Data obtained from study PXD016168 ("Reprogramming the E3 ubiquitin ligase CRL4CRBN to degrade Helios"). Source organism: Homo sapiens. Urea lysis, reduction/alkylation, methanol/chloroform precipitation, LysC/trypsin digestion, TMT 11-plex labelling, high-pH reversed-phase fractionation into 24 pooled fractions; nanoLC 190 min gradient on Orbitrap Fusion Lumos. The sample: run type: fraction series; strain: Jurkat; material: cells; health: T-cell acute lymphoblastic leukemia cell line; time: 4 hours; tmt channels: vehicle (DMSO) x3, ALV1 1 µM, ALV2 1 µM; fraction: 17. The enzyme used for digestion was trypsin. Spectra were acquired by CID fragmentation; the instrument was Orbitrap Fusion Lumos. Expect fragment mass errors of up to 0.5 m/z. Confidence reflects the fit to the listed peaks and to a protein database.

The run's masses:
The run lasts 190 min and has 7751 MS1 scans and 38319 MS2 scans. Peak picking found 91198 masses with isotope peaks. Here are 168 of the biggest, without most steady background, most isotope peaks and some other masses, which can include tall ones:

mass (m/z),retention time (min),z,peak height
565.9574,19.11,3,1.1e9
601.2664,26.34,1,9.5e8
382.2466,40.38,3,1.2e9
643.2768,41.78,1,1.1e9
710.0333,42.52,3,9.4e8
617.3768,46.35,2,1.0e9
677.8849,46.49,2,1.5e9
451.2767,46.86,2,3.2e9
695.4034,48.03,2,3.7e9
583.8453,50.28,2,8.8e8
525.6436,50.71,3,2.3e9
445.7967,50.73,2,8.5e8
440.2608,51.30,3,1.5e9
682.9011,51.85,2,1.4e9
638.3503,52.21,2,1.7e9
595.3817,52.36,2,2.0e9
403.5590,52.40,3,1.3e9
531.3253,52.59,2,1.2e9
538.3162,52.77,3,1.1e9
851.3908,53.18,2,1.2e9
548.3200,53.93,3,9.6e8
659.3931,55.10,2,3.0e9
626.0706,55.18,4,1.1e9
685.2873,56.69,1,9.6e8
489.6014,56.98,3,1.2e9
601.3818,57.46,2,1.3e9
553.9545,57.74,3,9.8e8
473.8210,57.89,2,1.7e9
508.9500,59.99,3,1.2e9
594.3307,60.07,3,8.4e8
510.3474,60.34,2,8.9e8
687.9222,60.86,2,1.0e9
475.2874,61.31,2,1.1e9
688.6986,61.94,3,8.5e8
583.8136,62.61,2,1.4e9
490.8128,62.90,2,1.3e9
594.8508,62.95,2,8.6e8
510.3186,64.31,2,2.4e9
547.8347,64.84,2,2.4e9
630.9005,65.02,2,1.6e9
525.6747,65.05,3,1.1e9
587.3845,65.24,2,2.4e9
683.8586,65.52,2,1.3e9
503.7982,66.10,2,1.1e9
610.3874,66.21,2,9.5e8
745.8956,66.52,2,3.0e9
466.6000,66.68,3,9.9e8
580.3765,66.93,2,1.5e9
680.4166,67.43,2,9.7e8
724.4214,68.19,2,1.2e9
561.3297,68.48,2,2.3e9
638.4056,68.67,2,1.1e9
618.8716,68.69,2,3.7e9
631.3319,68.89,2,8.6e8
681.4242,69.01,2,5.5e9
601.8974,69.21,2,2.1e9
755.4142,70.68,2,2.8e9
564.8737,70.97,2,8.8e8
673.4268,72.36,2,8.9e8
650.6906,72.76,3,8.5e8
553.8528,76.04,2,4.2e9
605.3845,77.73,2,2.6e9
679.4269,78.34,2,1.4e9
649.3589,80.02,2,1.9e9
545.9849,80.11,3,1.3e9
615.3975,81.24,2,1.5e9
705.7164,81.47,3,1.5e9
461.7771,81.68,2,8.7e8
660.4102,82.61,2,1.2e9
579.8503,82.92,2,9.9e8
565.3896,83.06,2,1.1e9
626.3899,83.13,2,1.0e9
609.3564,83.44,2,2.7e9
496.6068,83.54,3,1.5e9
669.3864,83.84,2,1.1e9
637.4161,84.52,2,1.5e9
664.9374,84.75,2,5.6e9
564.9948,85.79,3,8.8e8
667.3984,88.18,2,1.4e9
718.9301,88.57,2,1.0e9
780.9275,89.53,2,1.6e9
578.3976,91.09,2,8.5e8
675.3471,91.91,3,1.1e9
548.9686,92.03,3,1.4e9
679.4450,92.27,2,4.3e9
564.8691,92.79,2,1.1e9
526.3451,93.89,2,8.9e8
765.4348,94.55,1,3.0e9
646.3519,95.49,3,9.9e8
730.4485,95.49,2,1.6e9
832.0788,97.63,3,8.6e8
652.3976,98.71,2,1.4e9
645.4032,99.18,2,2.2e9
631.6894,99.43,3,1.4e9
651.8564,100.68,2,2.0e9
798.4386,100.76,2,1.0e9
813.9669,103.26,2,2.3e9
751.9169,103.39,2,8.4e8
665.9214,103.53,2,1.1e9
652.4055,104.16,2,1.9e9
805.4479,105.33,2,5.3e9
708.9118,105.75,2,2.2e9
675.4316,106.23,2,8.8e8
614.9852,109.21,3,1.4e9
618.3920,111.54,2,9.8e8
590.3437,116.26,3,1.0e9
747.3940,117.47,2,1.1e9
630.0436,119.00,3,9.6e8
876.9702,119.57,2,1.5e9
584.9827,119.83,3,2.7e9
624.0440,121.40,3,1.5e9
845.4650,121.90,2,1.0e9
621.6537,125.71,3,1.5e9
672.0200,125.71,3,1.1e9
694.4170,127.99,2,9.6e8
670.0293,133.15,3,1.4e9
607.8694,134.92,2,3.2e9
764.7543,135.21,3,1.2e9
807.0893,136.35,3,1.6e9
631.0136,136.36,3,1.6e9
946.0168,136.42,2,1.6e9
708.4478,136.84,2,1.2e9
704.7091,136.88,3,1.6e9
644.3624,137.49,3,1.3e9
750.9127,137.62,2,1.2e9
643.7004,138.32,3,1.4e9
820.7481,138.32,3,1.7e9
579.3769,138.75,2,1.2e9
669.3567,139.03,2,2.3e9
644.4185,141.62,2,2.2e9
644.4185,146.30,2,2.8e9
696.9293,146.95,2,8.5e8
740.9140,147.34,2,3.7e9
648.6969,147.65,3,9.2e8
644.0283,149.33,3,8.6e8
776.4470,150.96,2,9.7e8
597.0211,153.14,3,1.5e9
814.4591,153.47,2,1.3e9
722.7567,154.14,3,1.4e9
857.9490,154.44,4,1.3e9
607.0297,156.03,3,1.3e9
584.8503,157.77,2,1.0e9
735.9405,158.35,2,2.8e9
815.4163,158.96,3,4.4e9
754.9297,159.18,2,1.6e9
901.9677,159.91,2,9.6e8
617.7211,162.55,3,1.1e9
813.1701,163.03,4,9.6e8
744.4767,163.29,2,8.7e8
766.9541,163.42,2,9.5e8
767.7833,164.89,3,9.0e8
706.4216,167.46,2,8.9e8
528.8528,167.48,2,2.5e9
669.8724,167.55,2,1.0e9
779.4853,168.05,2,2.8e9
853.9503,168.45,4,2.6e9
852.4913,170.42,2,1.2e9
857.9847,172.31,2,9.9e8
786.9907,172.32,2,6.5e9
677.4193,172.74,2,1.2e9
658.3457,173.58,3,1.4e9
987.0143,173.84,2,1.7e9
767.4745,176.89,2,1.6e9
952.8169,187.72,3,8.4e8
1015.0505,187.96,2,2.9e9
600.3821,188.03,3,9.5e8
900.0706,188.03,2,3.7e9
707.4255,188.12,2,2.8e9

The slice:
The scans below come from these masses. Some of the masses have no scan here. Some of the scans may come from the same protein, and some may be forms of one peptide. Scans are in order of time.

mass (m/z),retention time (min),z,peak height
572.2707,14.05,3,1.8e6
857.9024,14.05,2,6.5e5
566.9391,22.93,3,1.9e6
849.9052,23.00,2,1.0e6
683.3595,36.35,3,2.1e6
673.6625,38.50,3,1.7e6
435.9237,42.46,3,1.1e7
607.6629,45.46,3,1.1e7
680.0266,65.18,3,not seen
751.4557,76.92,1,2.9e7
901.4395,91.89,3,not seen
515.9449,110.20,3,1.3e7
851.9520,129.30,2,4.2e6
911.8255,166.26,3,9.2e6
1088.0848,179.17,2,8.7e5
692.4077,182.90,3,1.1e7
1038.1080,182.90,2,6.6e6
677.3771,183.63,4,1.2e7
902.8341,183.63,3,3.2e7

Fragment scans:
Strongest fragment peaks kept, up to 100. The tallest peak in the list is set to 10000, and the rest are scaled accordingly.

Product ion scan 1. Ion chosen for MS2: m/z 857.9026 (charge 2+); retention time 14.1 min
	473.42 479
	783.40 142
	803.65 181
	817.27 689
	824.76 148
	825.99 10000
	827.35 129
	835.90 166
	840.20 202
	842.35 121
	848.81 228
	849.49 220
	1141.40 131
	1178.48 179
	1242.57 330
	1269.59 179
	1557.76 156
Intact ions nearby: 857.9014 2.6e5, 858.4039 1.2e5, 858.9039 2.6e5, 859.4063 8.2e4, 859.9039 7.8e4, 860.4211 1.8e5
First choice: [TMT6plex]-SEC[Carbamidomethyl]NM[Oxidation]C[Carbamidomethyl]NTPK[TMT6plex] (confidence 0.90)
Source protein: Zinc finger Ran-binding domain-containing protein 2 (ZRANB2, O95218)
Peak identities: 473.42 y2, 1242.57 b8, 848.81 prec-H2O^2, 1269.59 y8

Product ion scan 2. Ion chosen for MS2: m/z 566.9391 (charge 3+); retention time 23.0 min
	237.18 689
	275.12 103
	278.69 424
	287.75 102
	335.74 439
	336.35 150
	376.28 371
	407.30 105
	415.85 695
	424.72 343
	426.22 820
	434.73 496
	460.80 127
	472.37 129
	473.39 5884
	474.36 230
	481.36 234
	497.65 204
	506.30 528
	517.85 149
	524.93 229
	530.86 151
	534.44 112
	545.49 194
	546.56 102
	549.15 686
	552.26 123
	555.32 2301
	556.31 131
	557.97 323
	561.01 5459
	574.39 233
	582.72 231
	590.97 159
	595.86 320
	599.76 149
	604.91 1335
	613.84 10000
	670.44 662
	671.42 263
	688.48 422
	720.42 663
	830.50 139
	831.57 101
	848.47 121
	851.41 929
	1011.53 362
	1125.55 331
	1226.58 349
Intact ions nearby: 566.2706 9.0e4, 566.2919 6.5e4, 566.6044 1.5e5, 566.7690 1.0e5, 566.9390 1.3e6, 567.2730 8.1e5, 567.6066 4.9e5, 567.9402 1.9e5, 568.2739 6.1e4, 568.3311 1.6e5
First choice: [TMT6plex]-SEC[Carbamidomethyl]NMC[Carbamidomethyl]NTPK[TMT6plex] (confidence 0.99)
Source protein: Zinc finger Ran-binding domain-containing protein 2 (ZRANB2, O95218)
Peak identities: 613.84 b8^2, 473.39 y2, 561.01 prec-H2O^3, 604.91 b8-H2O^2, 851.41 b5, 426.22 b5^2, 415.85 y5-H2O^2, 237.18 y2^2, 720.42 b4, 670.44 y4-H2O, 506.30 b6^2, 688.48 y4, 376.28 y1, 1011.53 b6, 1226.58 b8, 424.72 y5^2, 1125.55 b7, 481.36 y6-H2O^2, 574.39 y3, 474.36 y2 M+1

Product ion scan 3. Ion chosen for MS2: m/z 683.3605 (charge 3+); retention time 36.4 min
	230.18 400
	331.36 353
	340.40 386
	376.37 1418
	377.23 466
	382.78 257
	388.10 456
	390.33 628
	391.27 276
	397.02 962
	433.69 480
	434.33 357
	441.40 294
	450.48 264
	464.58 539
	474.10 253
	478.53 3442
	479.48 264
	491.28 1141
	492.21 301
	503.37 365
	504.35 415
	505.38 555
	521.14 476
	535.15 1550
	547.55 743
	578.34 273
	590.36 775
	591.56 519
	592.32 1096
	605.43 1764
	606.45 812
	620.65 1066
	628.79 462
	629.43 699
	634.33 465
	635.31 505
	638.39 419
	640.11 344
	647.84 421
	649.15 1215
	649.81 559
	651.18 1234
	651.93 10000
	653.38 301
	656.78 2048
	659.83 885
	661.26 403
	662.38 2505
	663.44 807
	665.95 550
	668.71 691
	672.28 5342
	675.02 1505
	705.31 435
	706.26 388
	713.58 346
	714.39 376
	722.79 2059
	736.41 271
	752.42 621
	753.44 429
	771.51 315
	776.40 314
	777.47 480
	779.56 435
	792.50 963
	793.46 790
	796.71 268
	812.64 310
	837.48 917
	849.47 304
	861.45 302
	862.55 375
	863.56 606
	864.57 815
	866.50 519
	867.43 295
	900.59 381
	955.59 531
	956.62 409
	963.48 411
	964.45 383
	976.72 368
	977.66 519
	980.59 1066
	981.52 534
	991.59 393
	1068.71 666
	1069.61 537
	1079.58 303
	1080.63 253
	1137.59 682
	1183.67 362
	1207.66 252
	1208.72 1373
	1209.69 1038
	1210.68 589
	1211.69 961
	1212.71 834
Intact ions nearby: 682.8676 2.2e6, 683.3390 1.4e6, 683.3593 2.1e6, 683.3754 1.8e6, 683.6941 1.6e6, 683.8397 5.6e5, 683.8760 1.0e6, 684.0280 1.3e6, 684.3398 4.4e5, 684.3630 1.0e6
First choice: [TMT6plex]-PNHTIYINNM[Oxidation]NDK[TMT6plex] (confidence 0.99)
Source protein: U2 small nuclear ribonucleoprotein B'' (SNRPB2, P08579)
Peak identities: 478.53 b6^2, 662.38 b4-NH3, 722.79 b10^2, 605.43 y3, 535.15 b7^2, 376.37 y1, 649.15 b9^2, 592.32 b8^2, 980.59 y6, 792.50 b5, 397.02 b5^2, 606.45 y3 M+1, 663.44 b4-NH3 M+1, 1068.71 b7, 752.42 y4, 1069.61 b7 M+1, 981.52 y6 M+1, 955.59 b6, 866.50 y5, 377.23 y1 M+1, 956.62 b6 M+1, 849.47 y5-NH3, 867.43 y5 M+1, 441.40 b2, 578.34 b3

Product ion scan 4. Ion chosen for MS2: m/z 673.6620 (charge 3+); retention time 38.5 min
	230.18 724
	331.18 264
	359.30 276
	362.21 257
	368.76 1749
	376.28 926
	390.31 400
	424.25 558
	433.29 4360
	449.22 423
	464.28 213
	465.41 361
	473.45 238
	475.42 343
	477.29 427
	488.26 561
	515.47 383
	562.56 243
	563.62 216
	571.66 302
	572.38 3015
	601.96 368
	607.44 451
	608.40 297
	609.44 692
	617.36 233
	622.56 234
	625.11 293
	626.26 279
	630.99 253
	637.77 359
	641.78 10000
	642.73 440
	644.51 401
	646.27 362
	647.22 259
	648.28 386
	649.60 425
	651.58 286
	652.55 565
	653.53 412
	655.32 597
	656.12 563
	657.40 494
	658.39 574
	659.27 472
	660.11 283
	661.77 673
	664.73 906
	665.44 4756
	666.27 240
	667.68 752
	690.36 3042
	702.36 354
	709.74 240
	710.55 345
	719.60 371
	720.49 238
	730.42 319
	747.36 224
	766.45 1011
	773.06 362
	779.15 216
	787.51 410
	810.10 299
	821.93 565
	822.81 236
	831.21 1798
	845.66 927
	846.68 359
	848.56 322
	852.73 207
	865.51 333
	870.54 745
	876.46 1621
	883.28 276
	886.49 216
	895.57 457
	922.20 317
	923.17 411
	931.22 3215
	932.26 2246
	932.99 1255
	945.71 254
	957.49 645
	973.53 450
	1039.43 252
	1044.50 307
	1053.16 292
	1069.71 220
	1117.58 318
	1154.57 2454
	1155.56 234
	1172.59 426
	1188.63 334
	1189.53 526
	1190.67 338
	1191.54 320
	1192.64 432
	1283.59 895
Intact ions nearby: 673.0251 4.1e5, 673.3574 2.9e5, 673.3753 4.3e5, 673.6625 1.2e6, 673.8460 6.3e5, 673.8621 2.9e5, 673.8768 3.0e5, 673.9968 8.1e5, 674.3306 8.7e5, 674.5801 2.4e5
First choice: [TMT6plex]-EESDGEYDEFGRK[TMT6plex] (confidence 0.99)
Source protein: Zinc finger Ran-binding domain-containing protein 2 (ZRANB2, O95218)
Peak identities: 641.78 b9^2, 665.44 y9^2, 433.29 y5^2, 690.36 b4, 572.38 y7^2, 1154.57 b8, 831.21 y12^2, 368.76 y4^2, 876.46 b6, 766.45 y11^2, 376.28 y1, 1283.59 b9, 488.26 b2, 865.51 y5, 1039.43 b7, 1155.56 b8 M+1, 747.36 b5

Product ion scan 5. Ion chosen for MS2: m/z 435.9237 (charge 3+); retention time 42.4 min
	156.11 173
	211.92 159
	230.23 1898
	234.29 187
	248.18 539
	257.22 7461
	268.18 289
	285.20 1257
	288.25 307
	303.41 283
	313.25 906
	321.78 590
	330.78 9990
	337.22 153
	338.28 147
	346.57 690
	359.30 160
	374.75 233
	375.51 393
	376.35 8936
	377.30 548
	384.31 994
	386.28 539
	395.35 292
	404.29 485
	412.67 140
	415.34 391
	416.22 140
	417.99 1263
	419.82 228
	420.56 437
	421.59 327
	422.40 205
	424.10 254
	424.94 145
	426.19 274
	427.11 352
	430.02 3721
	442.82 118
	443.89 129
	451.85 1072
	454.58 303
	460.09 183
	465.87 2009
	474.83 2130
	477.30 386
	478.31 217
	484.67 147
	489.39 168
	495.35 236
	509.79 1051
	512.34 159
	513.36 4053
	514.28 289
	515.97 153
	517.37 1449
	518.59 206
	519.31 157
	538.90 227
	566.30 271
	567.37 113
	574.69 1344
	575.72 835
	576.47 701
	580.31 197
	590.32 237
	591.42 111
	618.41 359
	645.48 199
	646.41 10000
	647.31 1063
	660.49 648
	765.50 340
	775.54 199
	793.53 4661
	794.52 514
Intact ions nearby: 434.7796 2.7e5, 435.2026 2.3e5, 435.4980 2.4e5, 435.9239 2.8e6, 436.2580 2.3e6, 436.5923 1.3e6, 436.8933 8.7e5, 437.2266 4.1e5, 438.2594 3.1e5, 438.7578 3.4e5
First choice: [TMT6plex]-SSLEFHK[TMT6plex] (confidence 0.99)
Source protein: XIAP-associated factor 1 (XAF1, Q6GPH4)
Peak identities: 646.41 b4, 330.78 y6^3 or y3^2, 376.35 y1, 257.22 y2^2, 793.53 b5, 513.36 y2, 430.02 prec-H2O^3, 465.87 b6^2, 517.37 b3, 451.85 y5^2, 647.31 b4 M+1, 660.49 y3, 377.30 y1 M+1, 794.52 b5 M+1, 404.29 b2, 395.35 y4^2, 514.28 y2 M+1

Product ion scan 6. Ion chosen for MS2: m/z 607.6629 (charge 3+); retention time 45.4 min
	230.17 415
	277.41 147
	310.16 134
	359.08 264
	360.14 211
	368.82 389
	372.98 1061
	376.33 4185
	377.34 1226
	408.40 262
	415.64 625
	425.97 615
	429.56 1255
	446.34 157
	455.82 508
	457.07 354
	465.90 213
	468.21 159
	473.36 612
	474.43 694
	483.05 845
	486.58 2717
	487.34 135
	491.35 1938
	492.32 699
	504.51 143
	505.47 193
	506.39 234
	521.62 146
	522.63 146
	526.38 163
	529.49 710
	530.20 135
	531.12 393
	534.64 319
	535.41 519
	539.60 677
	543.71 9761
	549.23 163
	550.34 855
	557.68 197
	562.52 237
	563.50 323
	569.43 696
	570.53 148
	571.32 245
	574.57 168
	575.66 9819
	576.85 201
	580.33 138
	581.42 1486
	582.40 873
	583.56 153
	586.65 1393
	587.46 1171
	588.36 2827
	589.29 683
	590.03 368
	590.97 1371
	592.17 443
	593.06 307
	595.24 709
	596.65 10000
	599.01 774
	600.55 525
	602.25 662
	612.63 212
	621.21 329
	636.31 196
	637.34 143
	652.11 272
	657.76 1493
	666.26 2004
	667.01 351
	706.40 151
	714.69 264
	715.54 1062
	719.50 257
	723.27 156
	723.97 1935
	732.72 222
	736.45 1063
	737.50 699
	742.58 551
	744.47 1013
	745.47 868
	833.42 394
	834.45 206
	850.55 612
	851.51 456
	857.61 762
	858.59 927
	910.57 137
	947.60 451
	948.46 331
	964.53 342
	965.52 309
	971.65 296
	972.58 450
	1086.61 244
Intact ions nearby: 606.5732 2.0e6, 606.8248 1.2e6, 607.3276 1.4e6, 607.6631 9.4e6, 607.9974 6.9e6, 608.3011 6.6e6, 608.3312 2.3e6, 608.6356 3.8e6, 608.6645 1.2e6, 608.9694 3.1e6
First choice: [TMT6plex]-HTIYINNMNDK[TMT6plex] (confidence 0.99)
Source protein: U2 small nuclear ribonucleoprotein B'' (SNRPB2, P08579)
Peak identities: 543.71 b7^2, 376.33 y1, 588.36 y3-NH3, 486.58 b6^2, 666.26 b9^2, 491.35 y2, 581.42 b3, 429.56 b5^2, 377.34 y1 M+1, 736.45 y4, 372.98 b4^2, 744.47 b4, 483.05 y6^2, 857.61 b5, 492.32 y2 M+1, 589.29 y3-NH3 M+1, 850.55 y5, 473.36 y2-H2O, 964.53 y6, 971.65 b6

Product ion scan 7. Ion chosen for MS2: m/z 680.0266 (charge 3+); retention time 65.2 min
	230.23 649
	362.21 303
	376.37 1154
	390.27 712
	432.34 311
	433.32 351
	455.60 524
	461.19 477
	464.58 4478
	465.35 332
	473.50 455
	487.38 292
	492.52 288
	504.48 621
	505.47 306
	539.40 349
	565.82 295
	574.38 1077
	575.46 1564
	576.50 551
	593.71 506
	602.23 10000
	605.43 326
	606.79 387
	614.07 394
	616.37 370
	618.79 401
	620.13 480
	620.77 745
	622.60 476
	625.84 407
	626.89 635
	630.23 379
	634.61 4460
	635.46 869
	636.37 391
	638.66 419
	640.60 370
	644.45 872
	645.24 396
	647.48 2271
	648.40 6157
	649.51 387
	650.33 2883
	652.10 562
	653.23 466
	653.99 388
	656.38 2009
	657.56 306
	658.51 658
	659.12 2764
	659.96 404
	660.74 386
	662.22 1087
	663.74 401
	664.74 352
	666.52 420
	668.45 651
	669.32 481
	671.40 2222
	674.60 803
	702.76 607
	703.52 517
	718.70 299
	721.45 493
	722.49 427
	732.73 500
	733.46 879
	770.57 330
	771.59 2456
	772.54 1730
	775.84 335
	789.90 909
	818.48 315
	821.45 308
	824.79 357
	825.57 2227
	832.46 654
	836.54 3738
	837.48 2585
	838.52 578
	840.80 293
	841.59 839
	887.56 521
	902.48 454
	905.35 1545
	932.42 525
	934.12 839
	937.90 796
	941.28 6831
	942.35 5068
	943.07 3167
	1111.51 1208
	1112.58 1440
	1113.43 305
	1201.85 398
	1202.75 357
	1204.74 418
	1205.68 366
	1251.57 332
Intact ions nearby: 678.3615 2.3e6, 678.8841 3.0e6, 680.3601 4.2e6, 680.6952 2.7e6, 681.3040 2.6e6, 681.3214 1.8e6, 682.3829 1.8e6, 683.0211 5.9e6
First choice: [TMT6plex]-C[Carbamidomethyl]ALFDC[Carbamidomethyl]DRPVAQK[TMT6plex] (confidence 0.99)
Source protein: Integrator complex assembly factor BRAT1 (BRAT1, Q6PJG6)
Peak identities: 602.23 y8^2, 464.58 y6^2, 634.61 b8^2, 836.54 b5, 837.48 b5 M+1, 771.59 y5, 575.46 y3, 1111.51 b7, 376.37 y1, 574.38 b3, 789.90 y11^2, 674.60 y4, 390.27 b1, 504.48 y2, 576.50 y3 M+1, 721.45 b4, 433.32 a2, 818.48 b5-H2O, 487.38 y2-NH3

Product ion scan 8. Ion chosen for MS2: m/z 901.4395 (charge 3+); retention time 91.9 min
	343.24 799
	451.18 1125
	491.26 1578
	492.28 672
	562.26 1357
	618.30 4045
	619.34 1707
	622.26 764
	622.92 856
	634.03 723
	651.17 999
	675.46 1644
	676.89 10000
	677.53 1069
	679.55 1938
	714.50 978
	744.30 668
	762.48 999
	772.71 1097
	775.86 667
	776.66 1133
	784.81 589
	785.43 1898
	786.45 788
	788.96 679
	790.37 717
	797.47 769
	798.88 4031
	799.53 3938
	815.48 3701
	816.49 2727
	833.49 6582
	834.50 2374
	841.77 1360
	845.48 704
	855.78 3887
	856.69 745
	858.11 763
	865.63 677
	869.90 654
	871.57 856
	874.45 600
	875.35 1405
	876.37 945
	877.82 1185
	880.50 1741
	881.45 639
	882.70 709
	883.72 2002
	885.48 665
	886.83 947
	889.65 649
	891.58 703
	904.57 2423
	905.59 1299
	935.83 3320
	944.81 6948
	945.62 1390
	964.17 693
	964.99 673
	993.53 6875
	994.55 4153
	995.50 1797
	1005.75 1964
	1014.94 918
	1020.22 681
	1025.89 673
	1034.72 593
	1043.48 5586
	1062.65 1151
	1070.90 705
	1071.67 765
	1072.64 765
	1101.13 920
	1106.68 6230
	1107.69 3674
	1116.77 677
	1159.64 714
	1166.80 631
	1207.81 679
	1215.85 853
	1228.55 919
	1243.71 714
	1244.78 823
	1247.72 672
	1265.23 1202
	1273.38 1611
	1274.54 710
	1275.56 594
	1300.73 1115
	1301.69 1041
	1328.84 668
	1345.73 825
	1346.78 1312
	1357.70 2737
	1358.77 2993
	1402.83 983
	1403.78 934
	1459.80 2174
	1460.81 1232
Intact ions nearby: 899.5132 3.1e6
First choice: [TMT6plex]-LC[Carbamidomethyl]DGSAAPASSVGGHLC[Carbamidomethyl]GTLAGC[Carbamidomethyl]VR (confidence 0.99)
Source protein: Integrator complex assembly factor BRAT1 (BRAT1, Q6PJG6)
Peak identities: 676.89 y21^3, 993.53 y9, 833.49 y8 or b6, 1106.68 y10 or b21^2, 1043.48 y22^2, 994.55 y9 M+1, 618.30 b3, 798.88 b15^2, 855.78 b16^2, 815.48 b6-H2O or y8-H2O, 935.83 y19^2 or b17^2, 1357.70 y13, 904.57 b7, 1459.80 b14, 1005.75 b19-H2O^2 or y21-H2O^2, 679.55 y13^2, 619.34 b3 M+1, 675.46 y6, 491.26 y4, 562.26 y5, 905.59 b7 M+1, 1460.81 b14 M+1, 1300.73 y12, 772.71 y15^2, 1301.69 y12 M+1, 651.17 y12^2, 762.48 b5, 1402.83 b13, 1403.78 b13 M+1, 1014.94 y21^2 or b19^2, 1345.73 b12, 343.24 b1, 1072.64 b9, 1159.64 b10, 1243.71 y11, 964.17 b18^2, 492.28 y4 M+1

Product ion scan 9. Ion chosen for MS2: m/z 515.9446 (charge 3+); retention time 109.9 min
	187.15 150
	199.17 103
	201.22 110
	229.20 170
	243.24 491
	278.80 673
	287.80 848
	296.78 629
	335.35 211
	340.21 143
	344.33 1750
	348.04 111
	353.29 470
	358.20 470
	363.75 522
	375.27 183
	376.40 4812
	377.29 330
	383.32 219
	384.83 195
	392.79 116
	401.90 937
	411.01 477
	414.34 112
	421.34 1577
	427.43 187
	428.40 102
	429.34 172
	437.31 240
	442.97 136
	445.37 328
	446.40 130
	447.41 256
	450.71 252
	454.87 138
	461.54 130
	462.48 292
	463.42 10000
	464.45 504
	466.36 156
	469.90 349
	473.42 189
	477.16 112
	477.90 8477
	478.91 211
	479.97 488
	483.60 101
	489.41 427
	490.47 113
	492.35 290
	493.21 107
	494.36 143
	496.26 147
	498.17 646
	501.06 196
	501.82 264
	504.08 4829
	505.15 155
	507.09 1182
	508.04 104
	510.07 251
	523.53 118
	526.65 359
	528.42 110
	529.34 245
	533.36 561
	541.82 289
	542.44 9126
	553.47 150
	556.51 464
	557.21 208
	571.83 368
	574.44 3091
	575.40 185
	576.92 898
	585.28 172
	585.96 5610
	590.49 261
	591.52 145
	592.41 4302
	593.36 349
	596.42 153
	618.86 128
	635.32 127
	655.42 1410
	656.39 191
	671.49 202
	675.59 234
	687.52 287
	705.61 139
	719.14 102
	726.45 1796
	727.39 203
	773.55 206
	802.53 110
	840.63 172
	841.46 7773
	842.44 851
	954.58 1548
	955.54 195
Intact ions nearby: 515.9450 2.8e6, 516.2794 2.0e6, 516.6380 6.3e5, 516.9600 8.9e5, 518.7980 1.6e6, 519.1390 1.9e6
First choice: [TMT6plex]-DFYADLESK[TMT6plex] (confidence 0.99)
Source protein: Tyrosine-protein phosphatase non-receptor type 23 (PTPN23, Q9H3S7)
Peak identities: 463.42 y2, 542.44 b7^2, 477.90 b6^2, 841.46 b5, 585.96 b8^2, 376.40 y1, 592.41 y3, 574.44 y3-H2O, 726.45 b4, 344.33 y4-H2O^2, 421.34 b5^2, 954.58 b6, 655.42 b3, 401.90 y5-H2O^2, 576.92 b8-H2O^2, 842.44 b5 M+1, 296.78 y3^2, 533.36 b7-H2O^2, 363.75 b4^2, 411.01 y5^2, 353.29 y4^2, 593.36 y3 M+1, 377.29 y1 M+1, 445.37 y2-H2O, 492.35 b2, 687.52 y4-H2O, 727.39 b4 M+1, 955.54 b6 M+1, 656.39 b3 M+1, 575.40 y3-H2O M+1, 446.40 y2-H2O M+1, 493.21 b2 M+1

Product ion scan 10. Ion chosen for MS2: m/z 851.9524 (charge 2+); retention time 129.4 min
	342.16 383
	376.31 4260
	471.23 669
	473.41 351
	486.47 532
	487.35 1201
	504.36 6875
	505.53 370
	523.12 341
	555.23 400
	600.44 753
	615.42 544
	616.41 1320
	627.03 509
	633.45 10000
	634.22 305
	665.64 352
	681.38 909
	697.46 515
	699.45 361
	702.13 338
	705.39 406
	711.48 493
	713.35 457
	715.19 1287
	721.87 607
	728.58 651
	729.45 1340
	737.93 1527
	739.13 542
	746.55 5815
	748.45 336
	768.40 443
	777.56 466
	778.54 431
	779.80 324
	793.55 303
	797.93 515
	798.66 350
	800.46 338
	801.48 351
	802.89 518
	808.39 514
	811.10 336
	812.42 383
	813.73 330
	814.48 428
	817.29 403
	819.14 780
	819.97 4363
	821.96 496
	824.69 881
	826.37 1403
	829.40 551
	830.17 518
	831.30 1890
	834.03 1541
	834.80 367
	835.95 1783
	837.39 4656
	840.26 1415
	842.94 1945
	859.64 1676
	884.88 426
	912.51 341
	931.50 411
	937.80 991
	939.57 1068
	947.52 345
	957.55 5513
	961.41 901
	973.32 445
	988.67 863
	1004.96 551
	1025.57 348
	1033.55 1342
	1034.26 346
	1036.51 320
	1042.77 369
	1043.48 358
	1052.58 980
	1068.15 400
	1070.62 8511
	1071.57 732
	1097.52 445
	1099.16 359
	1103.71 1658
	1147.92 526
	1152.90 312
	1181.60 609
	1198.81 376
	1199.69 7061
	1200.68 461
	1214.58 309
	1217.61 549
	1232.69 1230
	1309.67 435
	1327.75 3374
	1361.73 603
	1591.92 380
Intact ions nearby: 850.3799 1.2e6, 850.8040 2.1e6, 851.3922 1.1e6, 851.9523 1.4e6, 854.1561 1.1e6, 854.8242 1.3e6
First choice: DLLEEDELLEQK[TMT6plex] (confidence 0.99)
Source protein: Tyrosine-protein phosphatase non-receptor type 23 (PTPN23, Q9H3S7)
Peak identities: 633.45 y3, 1070.62 b9, 1199.69 b10, 504.36 y2, 746.55 y4, 957.55 b8, 376.31 y1, 1327.75 b11, 842.94 prec-H2O^2, 859.64 y5, 1103.71 y7, 737.93 y10^2, 826.37 b7-H2O, 616.41 y3-NH3, 1232.69 y8, 487.35 y2-NH3, 939.57 b8-H2O, 1052.58 b9-H2O, 681.38 y9^2, 988.67 y6, 600.44 b5, 1071.57 b9 M+1, 471.23 b4, 728.58 y4-H2O, 1181.60 b10-H2O, 1361.73 y9, 615.42 y3-H2O, 697.46 b6-H2O, 1200.68 b10 M+1, 1309.67 b11-H2O, 505.53 y2 M+1

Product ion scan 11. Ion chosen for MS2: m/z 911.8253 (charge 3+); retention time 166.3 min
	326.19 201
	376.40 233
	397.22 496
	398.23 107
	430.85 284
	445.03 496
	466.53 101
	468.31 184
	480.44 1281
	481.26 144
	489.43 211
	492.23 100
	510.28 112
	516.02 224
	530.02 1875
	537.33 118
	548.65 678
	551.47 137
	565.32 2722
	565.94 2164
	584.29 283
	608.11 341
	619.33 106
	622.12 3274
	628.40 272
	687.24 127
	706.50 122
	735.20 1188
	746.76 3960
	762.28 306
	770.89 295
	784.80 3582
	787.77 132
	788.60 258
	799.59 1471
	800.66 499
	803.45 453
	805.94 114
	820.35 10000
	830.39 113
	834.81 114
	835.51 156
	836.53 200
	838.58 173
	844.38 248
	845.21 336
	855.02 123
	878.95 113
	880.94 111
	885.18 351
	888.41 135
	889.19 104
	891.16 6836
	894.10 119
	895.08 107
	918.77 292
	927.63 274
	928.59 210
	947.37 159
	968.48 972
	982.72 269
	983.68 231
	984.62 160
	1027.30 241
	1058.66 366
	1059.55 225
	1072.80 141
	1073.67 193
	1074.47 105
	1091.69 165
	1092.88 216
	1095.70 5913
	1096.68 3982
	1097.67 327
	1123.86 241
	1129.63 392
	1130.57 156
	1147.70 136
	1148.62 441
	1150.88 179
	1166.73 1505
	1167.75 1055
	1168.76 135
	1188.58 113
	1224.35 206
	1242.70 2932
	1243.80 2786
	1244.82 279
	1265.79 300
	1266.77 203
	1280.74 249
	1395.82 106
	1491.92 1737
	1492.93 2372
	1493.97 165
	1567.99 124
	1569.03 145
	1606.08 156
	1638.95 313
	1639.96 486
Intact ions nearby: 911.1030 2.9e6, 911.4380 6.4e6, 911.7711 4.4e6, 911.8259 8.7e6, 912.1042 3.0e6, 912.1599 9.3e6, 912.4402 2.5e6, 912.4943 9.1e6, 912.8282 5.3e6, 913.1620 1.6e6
First choice: [TMT6plex]-THC[Carbamidomethyl]PYAVALPEVAPAQPLTEALR (confidence 0.99)
Source protein: Integrator complex assembly factor BRAT1 (BRAT1, Q6PJG6)
Peak identities: 820.35 b13^2, 1095.70 y10, 1096.68 y10 M+1, 746.76 y14^2, 784.80 b12^2, 622.12 b9^2, 1242.70 b9, 1243.80 b9 M+1, 565.32 b8^2, 530.02 b7^2, 1491.92 y14, 1166.73 y11, 799.59 y7, 480.44 b6^2, 735.20 b11^2, 1167.75 y11 M+1, 968.48 b16^2, 800.66 y7 M+1, 445.03 b5^2, 1129.63 b8, 1058.66 b7, 1638.95 b13, 1265.79 y12, 927.63 y8, 628.40 b3, 1123.86 b19^2, 1059.55 b7 M+1, 1266.77 y12 M+1, 1130.57 b8 M+1

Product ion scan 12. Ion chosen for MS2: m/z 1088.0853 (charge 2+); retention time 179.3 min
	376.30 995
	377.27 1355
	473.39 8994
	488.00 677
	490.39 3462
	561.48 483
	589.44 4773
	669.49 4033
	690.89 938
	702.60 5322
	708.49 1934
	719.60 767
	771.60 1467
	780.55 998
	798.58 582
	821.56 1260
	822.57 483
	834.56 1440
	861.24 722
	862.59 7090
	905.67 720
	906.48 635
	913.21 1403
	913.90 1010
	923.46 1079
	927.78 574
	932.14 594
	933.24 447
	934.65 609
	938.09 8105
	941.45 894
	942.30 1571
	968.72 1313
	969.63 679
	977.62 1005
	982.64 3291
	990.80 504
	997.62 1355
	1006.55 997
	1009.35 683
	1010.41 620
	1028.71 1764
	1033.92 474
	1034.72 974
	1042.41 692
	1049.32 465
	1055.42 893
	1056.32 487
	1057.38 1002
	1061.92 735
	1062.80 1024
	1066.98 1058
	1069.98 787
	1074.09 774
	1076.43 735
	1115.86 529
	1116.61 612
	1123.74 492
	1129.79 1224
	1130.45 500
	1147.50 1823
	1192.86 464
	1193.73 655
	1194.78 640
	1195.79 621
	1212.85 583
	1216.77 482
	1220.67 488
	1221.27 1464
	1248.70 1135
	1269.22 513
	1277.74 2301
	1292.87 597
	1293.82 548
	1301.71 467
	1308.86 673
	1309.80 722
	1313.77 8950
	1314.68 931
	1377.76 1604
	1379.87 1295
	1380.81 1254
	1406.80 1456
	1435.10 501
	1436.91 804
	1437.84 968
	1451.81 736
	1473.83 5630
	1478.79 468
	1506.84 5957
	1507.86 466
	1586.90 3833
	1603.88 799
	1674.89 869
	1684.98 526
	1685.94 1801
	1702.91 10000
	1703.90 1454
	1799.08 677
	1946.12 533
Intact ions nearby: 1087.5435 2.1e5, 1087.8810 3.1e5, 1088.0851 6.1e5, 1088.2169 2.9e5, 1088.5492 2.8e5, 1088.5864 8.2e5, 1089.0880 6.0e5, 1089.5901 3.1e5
First choice: [TMT6plex]-FLVLC[Carbamidomethyl]PEC[Carbamidomethyl]EEPVPK[TMT6plex] (confidence 0.99)
Source protein: XIAP-associated factor 1 (XAF1, Q6GPH4)
Peak identities: 1702.91 b12, 473.39 y2, 1313.77 y9, 862.59 b5, 1506.84 b10, 1473.83 y10, 702.60 b4, 589.44 b3, 669.49 y4, 1586.90 y11, 490.39 b2, 1685.94 y12, 1377.76 b9, 1703.90 b12 M+1, 834.56 a5, 377.27 b1, 1248.70 b8, 780.55 y5-H2O, 376.30 y1, 1314.68 y9 M+1, 1674.89 a12, 1603.88 b11, 1799.08 y13, 798.58 y5, 1684.98 b12-H2O, 1220.67 a8, 561.48 a3, 1216.77 y8, 1478.79 a10, 1507.86 b10 M+1

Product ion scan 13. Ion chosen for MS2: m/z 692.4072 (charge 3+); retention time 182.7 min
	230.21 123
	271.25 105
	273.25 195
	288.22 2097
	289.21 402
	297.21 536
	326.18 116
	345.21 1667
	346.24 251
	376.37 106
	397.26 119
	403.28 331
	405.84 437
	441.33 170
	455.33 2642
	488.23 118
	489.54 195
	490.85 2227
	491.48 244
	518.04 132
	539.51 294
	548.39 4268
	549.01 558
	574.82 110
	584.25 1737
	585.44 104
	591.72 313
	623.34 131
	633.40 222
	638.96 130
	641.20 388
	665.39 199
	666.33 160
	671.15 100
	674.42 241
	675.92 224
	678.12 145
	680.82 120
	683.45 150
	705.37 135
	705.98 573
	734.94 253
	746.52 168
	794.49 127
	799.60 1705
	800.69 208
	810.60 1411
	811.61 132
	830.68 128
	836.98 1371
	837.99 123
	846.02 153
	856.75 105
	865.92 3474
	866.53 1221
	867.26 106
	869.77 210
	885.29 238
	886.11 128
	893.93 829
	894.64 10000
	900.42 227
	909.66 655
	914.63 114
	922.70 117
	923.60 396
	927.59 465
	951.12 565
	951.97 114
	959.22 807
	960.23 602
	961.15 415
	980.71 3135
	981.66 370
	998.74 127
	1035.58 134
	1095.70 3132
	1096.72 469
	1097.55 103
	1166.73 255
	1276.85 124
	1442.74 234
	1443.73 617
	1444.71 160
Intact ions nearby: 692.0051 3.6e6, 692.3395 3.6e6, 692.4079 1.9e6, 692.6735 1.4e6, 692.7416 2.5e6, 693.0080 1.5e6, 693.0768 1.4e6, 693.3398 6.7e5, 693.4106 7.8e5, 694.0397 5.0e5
Compared with scan 11, this peptide measures about 658.25 Da lighter. The peaks in common include scan 11's y7, y8, y10 and y11. Shifted by that mass, divided by the ion's charge: scan 11's b11^2 to 405.84 (b6^2 here), b13 to 980.71 (b8 here).
First choice: [TMT6plex]-AVALPEVAPAQPLTEALR (confidence 0.99)
Source protein: Integrator complex assembly factor BRAT1 (BRAT1, Q6PJG6)
Peak identities: 894.64 b16^2, 548.39 y10^2, 980.71 b8, 1095.70 y10, 455.33 b7^2 or y8-H2O^2, 490.85 y9-H2O^2 or b8^2, 288.22 y2, 584.25 y11^2, 799.60 y7, 810.60 b6, 909.66 b7, 951.12 b17^2, 1096.72 y10 M+1, 927.59 y8, 405.84 b6^2, 1166.73 y11, 734.94 b13-H2O^2, 633.40 y12^2, 800.69 y7 M+1, 811.61 b6 M+1, 1276.85 b11

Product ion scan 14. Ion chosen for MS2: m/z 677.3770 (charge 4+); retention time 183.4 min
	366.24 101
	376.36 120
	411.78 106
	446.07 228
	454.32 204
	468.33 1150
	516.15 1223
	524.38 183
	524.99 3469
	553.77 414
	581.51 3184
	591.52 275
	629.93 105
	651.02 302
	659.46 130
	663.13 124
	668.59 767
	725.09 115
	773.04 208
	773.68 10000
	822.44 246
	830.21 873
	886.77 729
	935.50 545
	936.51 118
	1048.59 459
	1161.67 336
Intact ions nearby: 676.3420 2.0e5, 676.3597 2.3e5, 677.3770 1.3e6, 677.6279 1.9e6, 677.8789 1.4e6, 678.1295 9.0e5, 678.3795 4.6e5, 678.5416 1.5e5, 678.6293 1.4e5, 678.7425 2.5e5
First choice: [TMT6plex]-C[Carbamidomethyl]SQC[Carbamidomethyl]GILLPLPILNQHQEK[TMT6plex] (confidence 0.90)
Source protein: XIAP-associated factor 1 (XAF1, Q6GPH4)
Peak identities: 773.68 y11^2, 524.99 b7^2, 581.51 b8^2, 516.15 y11^3, 468.33 b6^2, 830.21 y12^2, 668.59 y9^2, 886.77 y13^2, 935.50 b6, 1048.59 b7, 553.77 y12^3, 1161.67 b8, 591.52 y13^3, 822.44 b5, 446.07 y9^3, 376.36 y1, 936.51 b6 M+1

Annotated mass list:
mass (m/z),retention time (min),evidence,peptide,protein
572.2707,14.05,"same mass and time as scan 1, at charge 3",[TMT6plex]-SEC[Carbamidomethyl]NM[Oxidation]C[Carbamidomethyl]NTPK[TMT6plex],ZRANB2
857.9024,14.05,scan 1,[TMT6plex]-SEC[Carbamidomethyl]NM[Oxidation]C[Carbamidomethyl]NTPK[TMT6plex],ZRANB2
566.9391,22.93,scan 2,[TMT6plex]-SEC[Carbamidomethyl]NMC[Carbamidomethyl]NTPK[TMT6plex],ZRANB2
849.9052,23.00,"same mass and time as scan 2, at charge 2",[TMT6plex]-SEC[Carbamidomethyl]NMC[Carbamidomethyl]NTPK[TMT6plex],ZRANB2
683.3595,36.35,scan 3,[TMT6plex]-PNHTIYINNM[Oxidation]NDK[TMT6plex],SNRPB2
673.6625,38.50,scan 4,[TMT6plex]-EESDGEYDEFGRK[TMT6plex],ZRANB2
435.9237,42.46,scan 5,[TMT6plex]-SSLEFHK[TMT6plex],XAF1
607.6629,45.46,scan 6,[TMT6plex]-HTIYINNMNDK[TMT6plex],SNRPB2
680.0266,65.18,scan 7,[TMT6plex]-C[Carbamidomethyl]ALFDC[Carbamidomethyl]DRPVAQK[TMT6plex],BRAT1
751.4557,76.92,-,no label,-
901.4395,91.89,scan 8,[TMT6plex]-LC[Carbamidomethyl]DGSAAPASSVGGHLC[Carbamidomethyl]GTLAGC[Carbamidomethyl]VR,BRAT1
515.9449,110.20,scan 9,[TMT6plex]-DFYADLESK[TMT6plex],PTPN23
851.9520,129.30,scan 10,DLLEEDELLEQK[TMT6plex],PTPN23
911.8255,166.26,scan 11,[TMT6plex]-THC[Carbamidomethyl]PYAVALPEVAPAQPLTEALR,BRAT1
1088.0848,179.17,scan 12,[TMT6plex]-FLVLC[Carbamidomethyl]PEC[Carbamidomethyl]EEPVPK[TMT6plex],XAF1
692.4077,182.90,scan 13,[TMT6plex]-AVALPEVAPAQPLTEALR,BRAT1
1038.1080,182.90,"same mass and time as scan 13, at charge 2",[TMT6plex]-AVALPEVAPAQPLTEALR,BRAT1
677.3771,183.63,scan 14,[TMT6plex]-C[Carbamidomethyl]SQC[Carbamidomethyl]GILLPLPILNQHQEK[TMT6plex],XAF1
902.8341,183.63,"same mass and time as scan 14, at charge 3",[TMT6plex]-C[Carbamidomethyl]SQC[Carbamidomethyl]GILLPLPILNQHQEK[TMT6plex],XAF1

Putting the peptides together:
- Scans 1, 2 and 4: 2 peptides of Zinc finger Ran-binding domain-containing protein 2 (ZRANB2, O95218). These scans cover residues 83-92 and 118-130 of its 330 residues.
- Scans 3 and 6: 2 peptides of U2 small nuclear ribonucleoprotein B'' (SNRPB2, P08579). These scans cover residues 5-17 of its 225 residues.
- Scans 5, 12 and 14: 3 peptides of XIAP-associated factor 1 (XAF1, Q6GPH4). These scans cover residues 30-43, 69-75 and 267-285 of its 301 residues.
- Scans 7, 8, 11 and 13: 4 peptides of Integrator complex assembly factor BRAT1 (BRAT1, Q6PJG6). These scans cover residues 400-424, 671-693 and 706-718 of its 821 residues.
- Scans 9 and 10: 2 peptides of Tyrosine-protein phosphatase non-receptor type 23 (PTPN23, Q9H3S7). These scans cover residues 461-472 and 677-685 of its 1636 residues.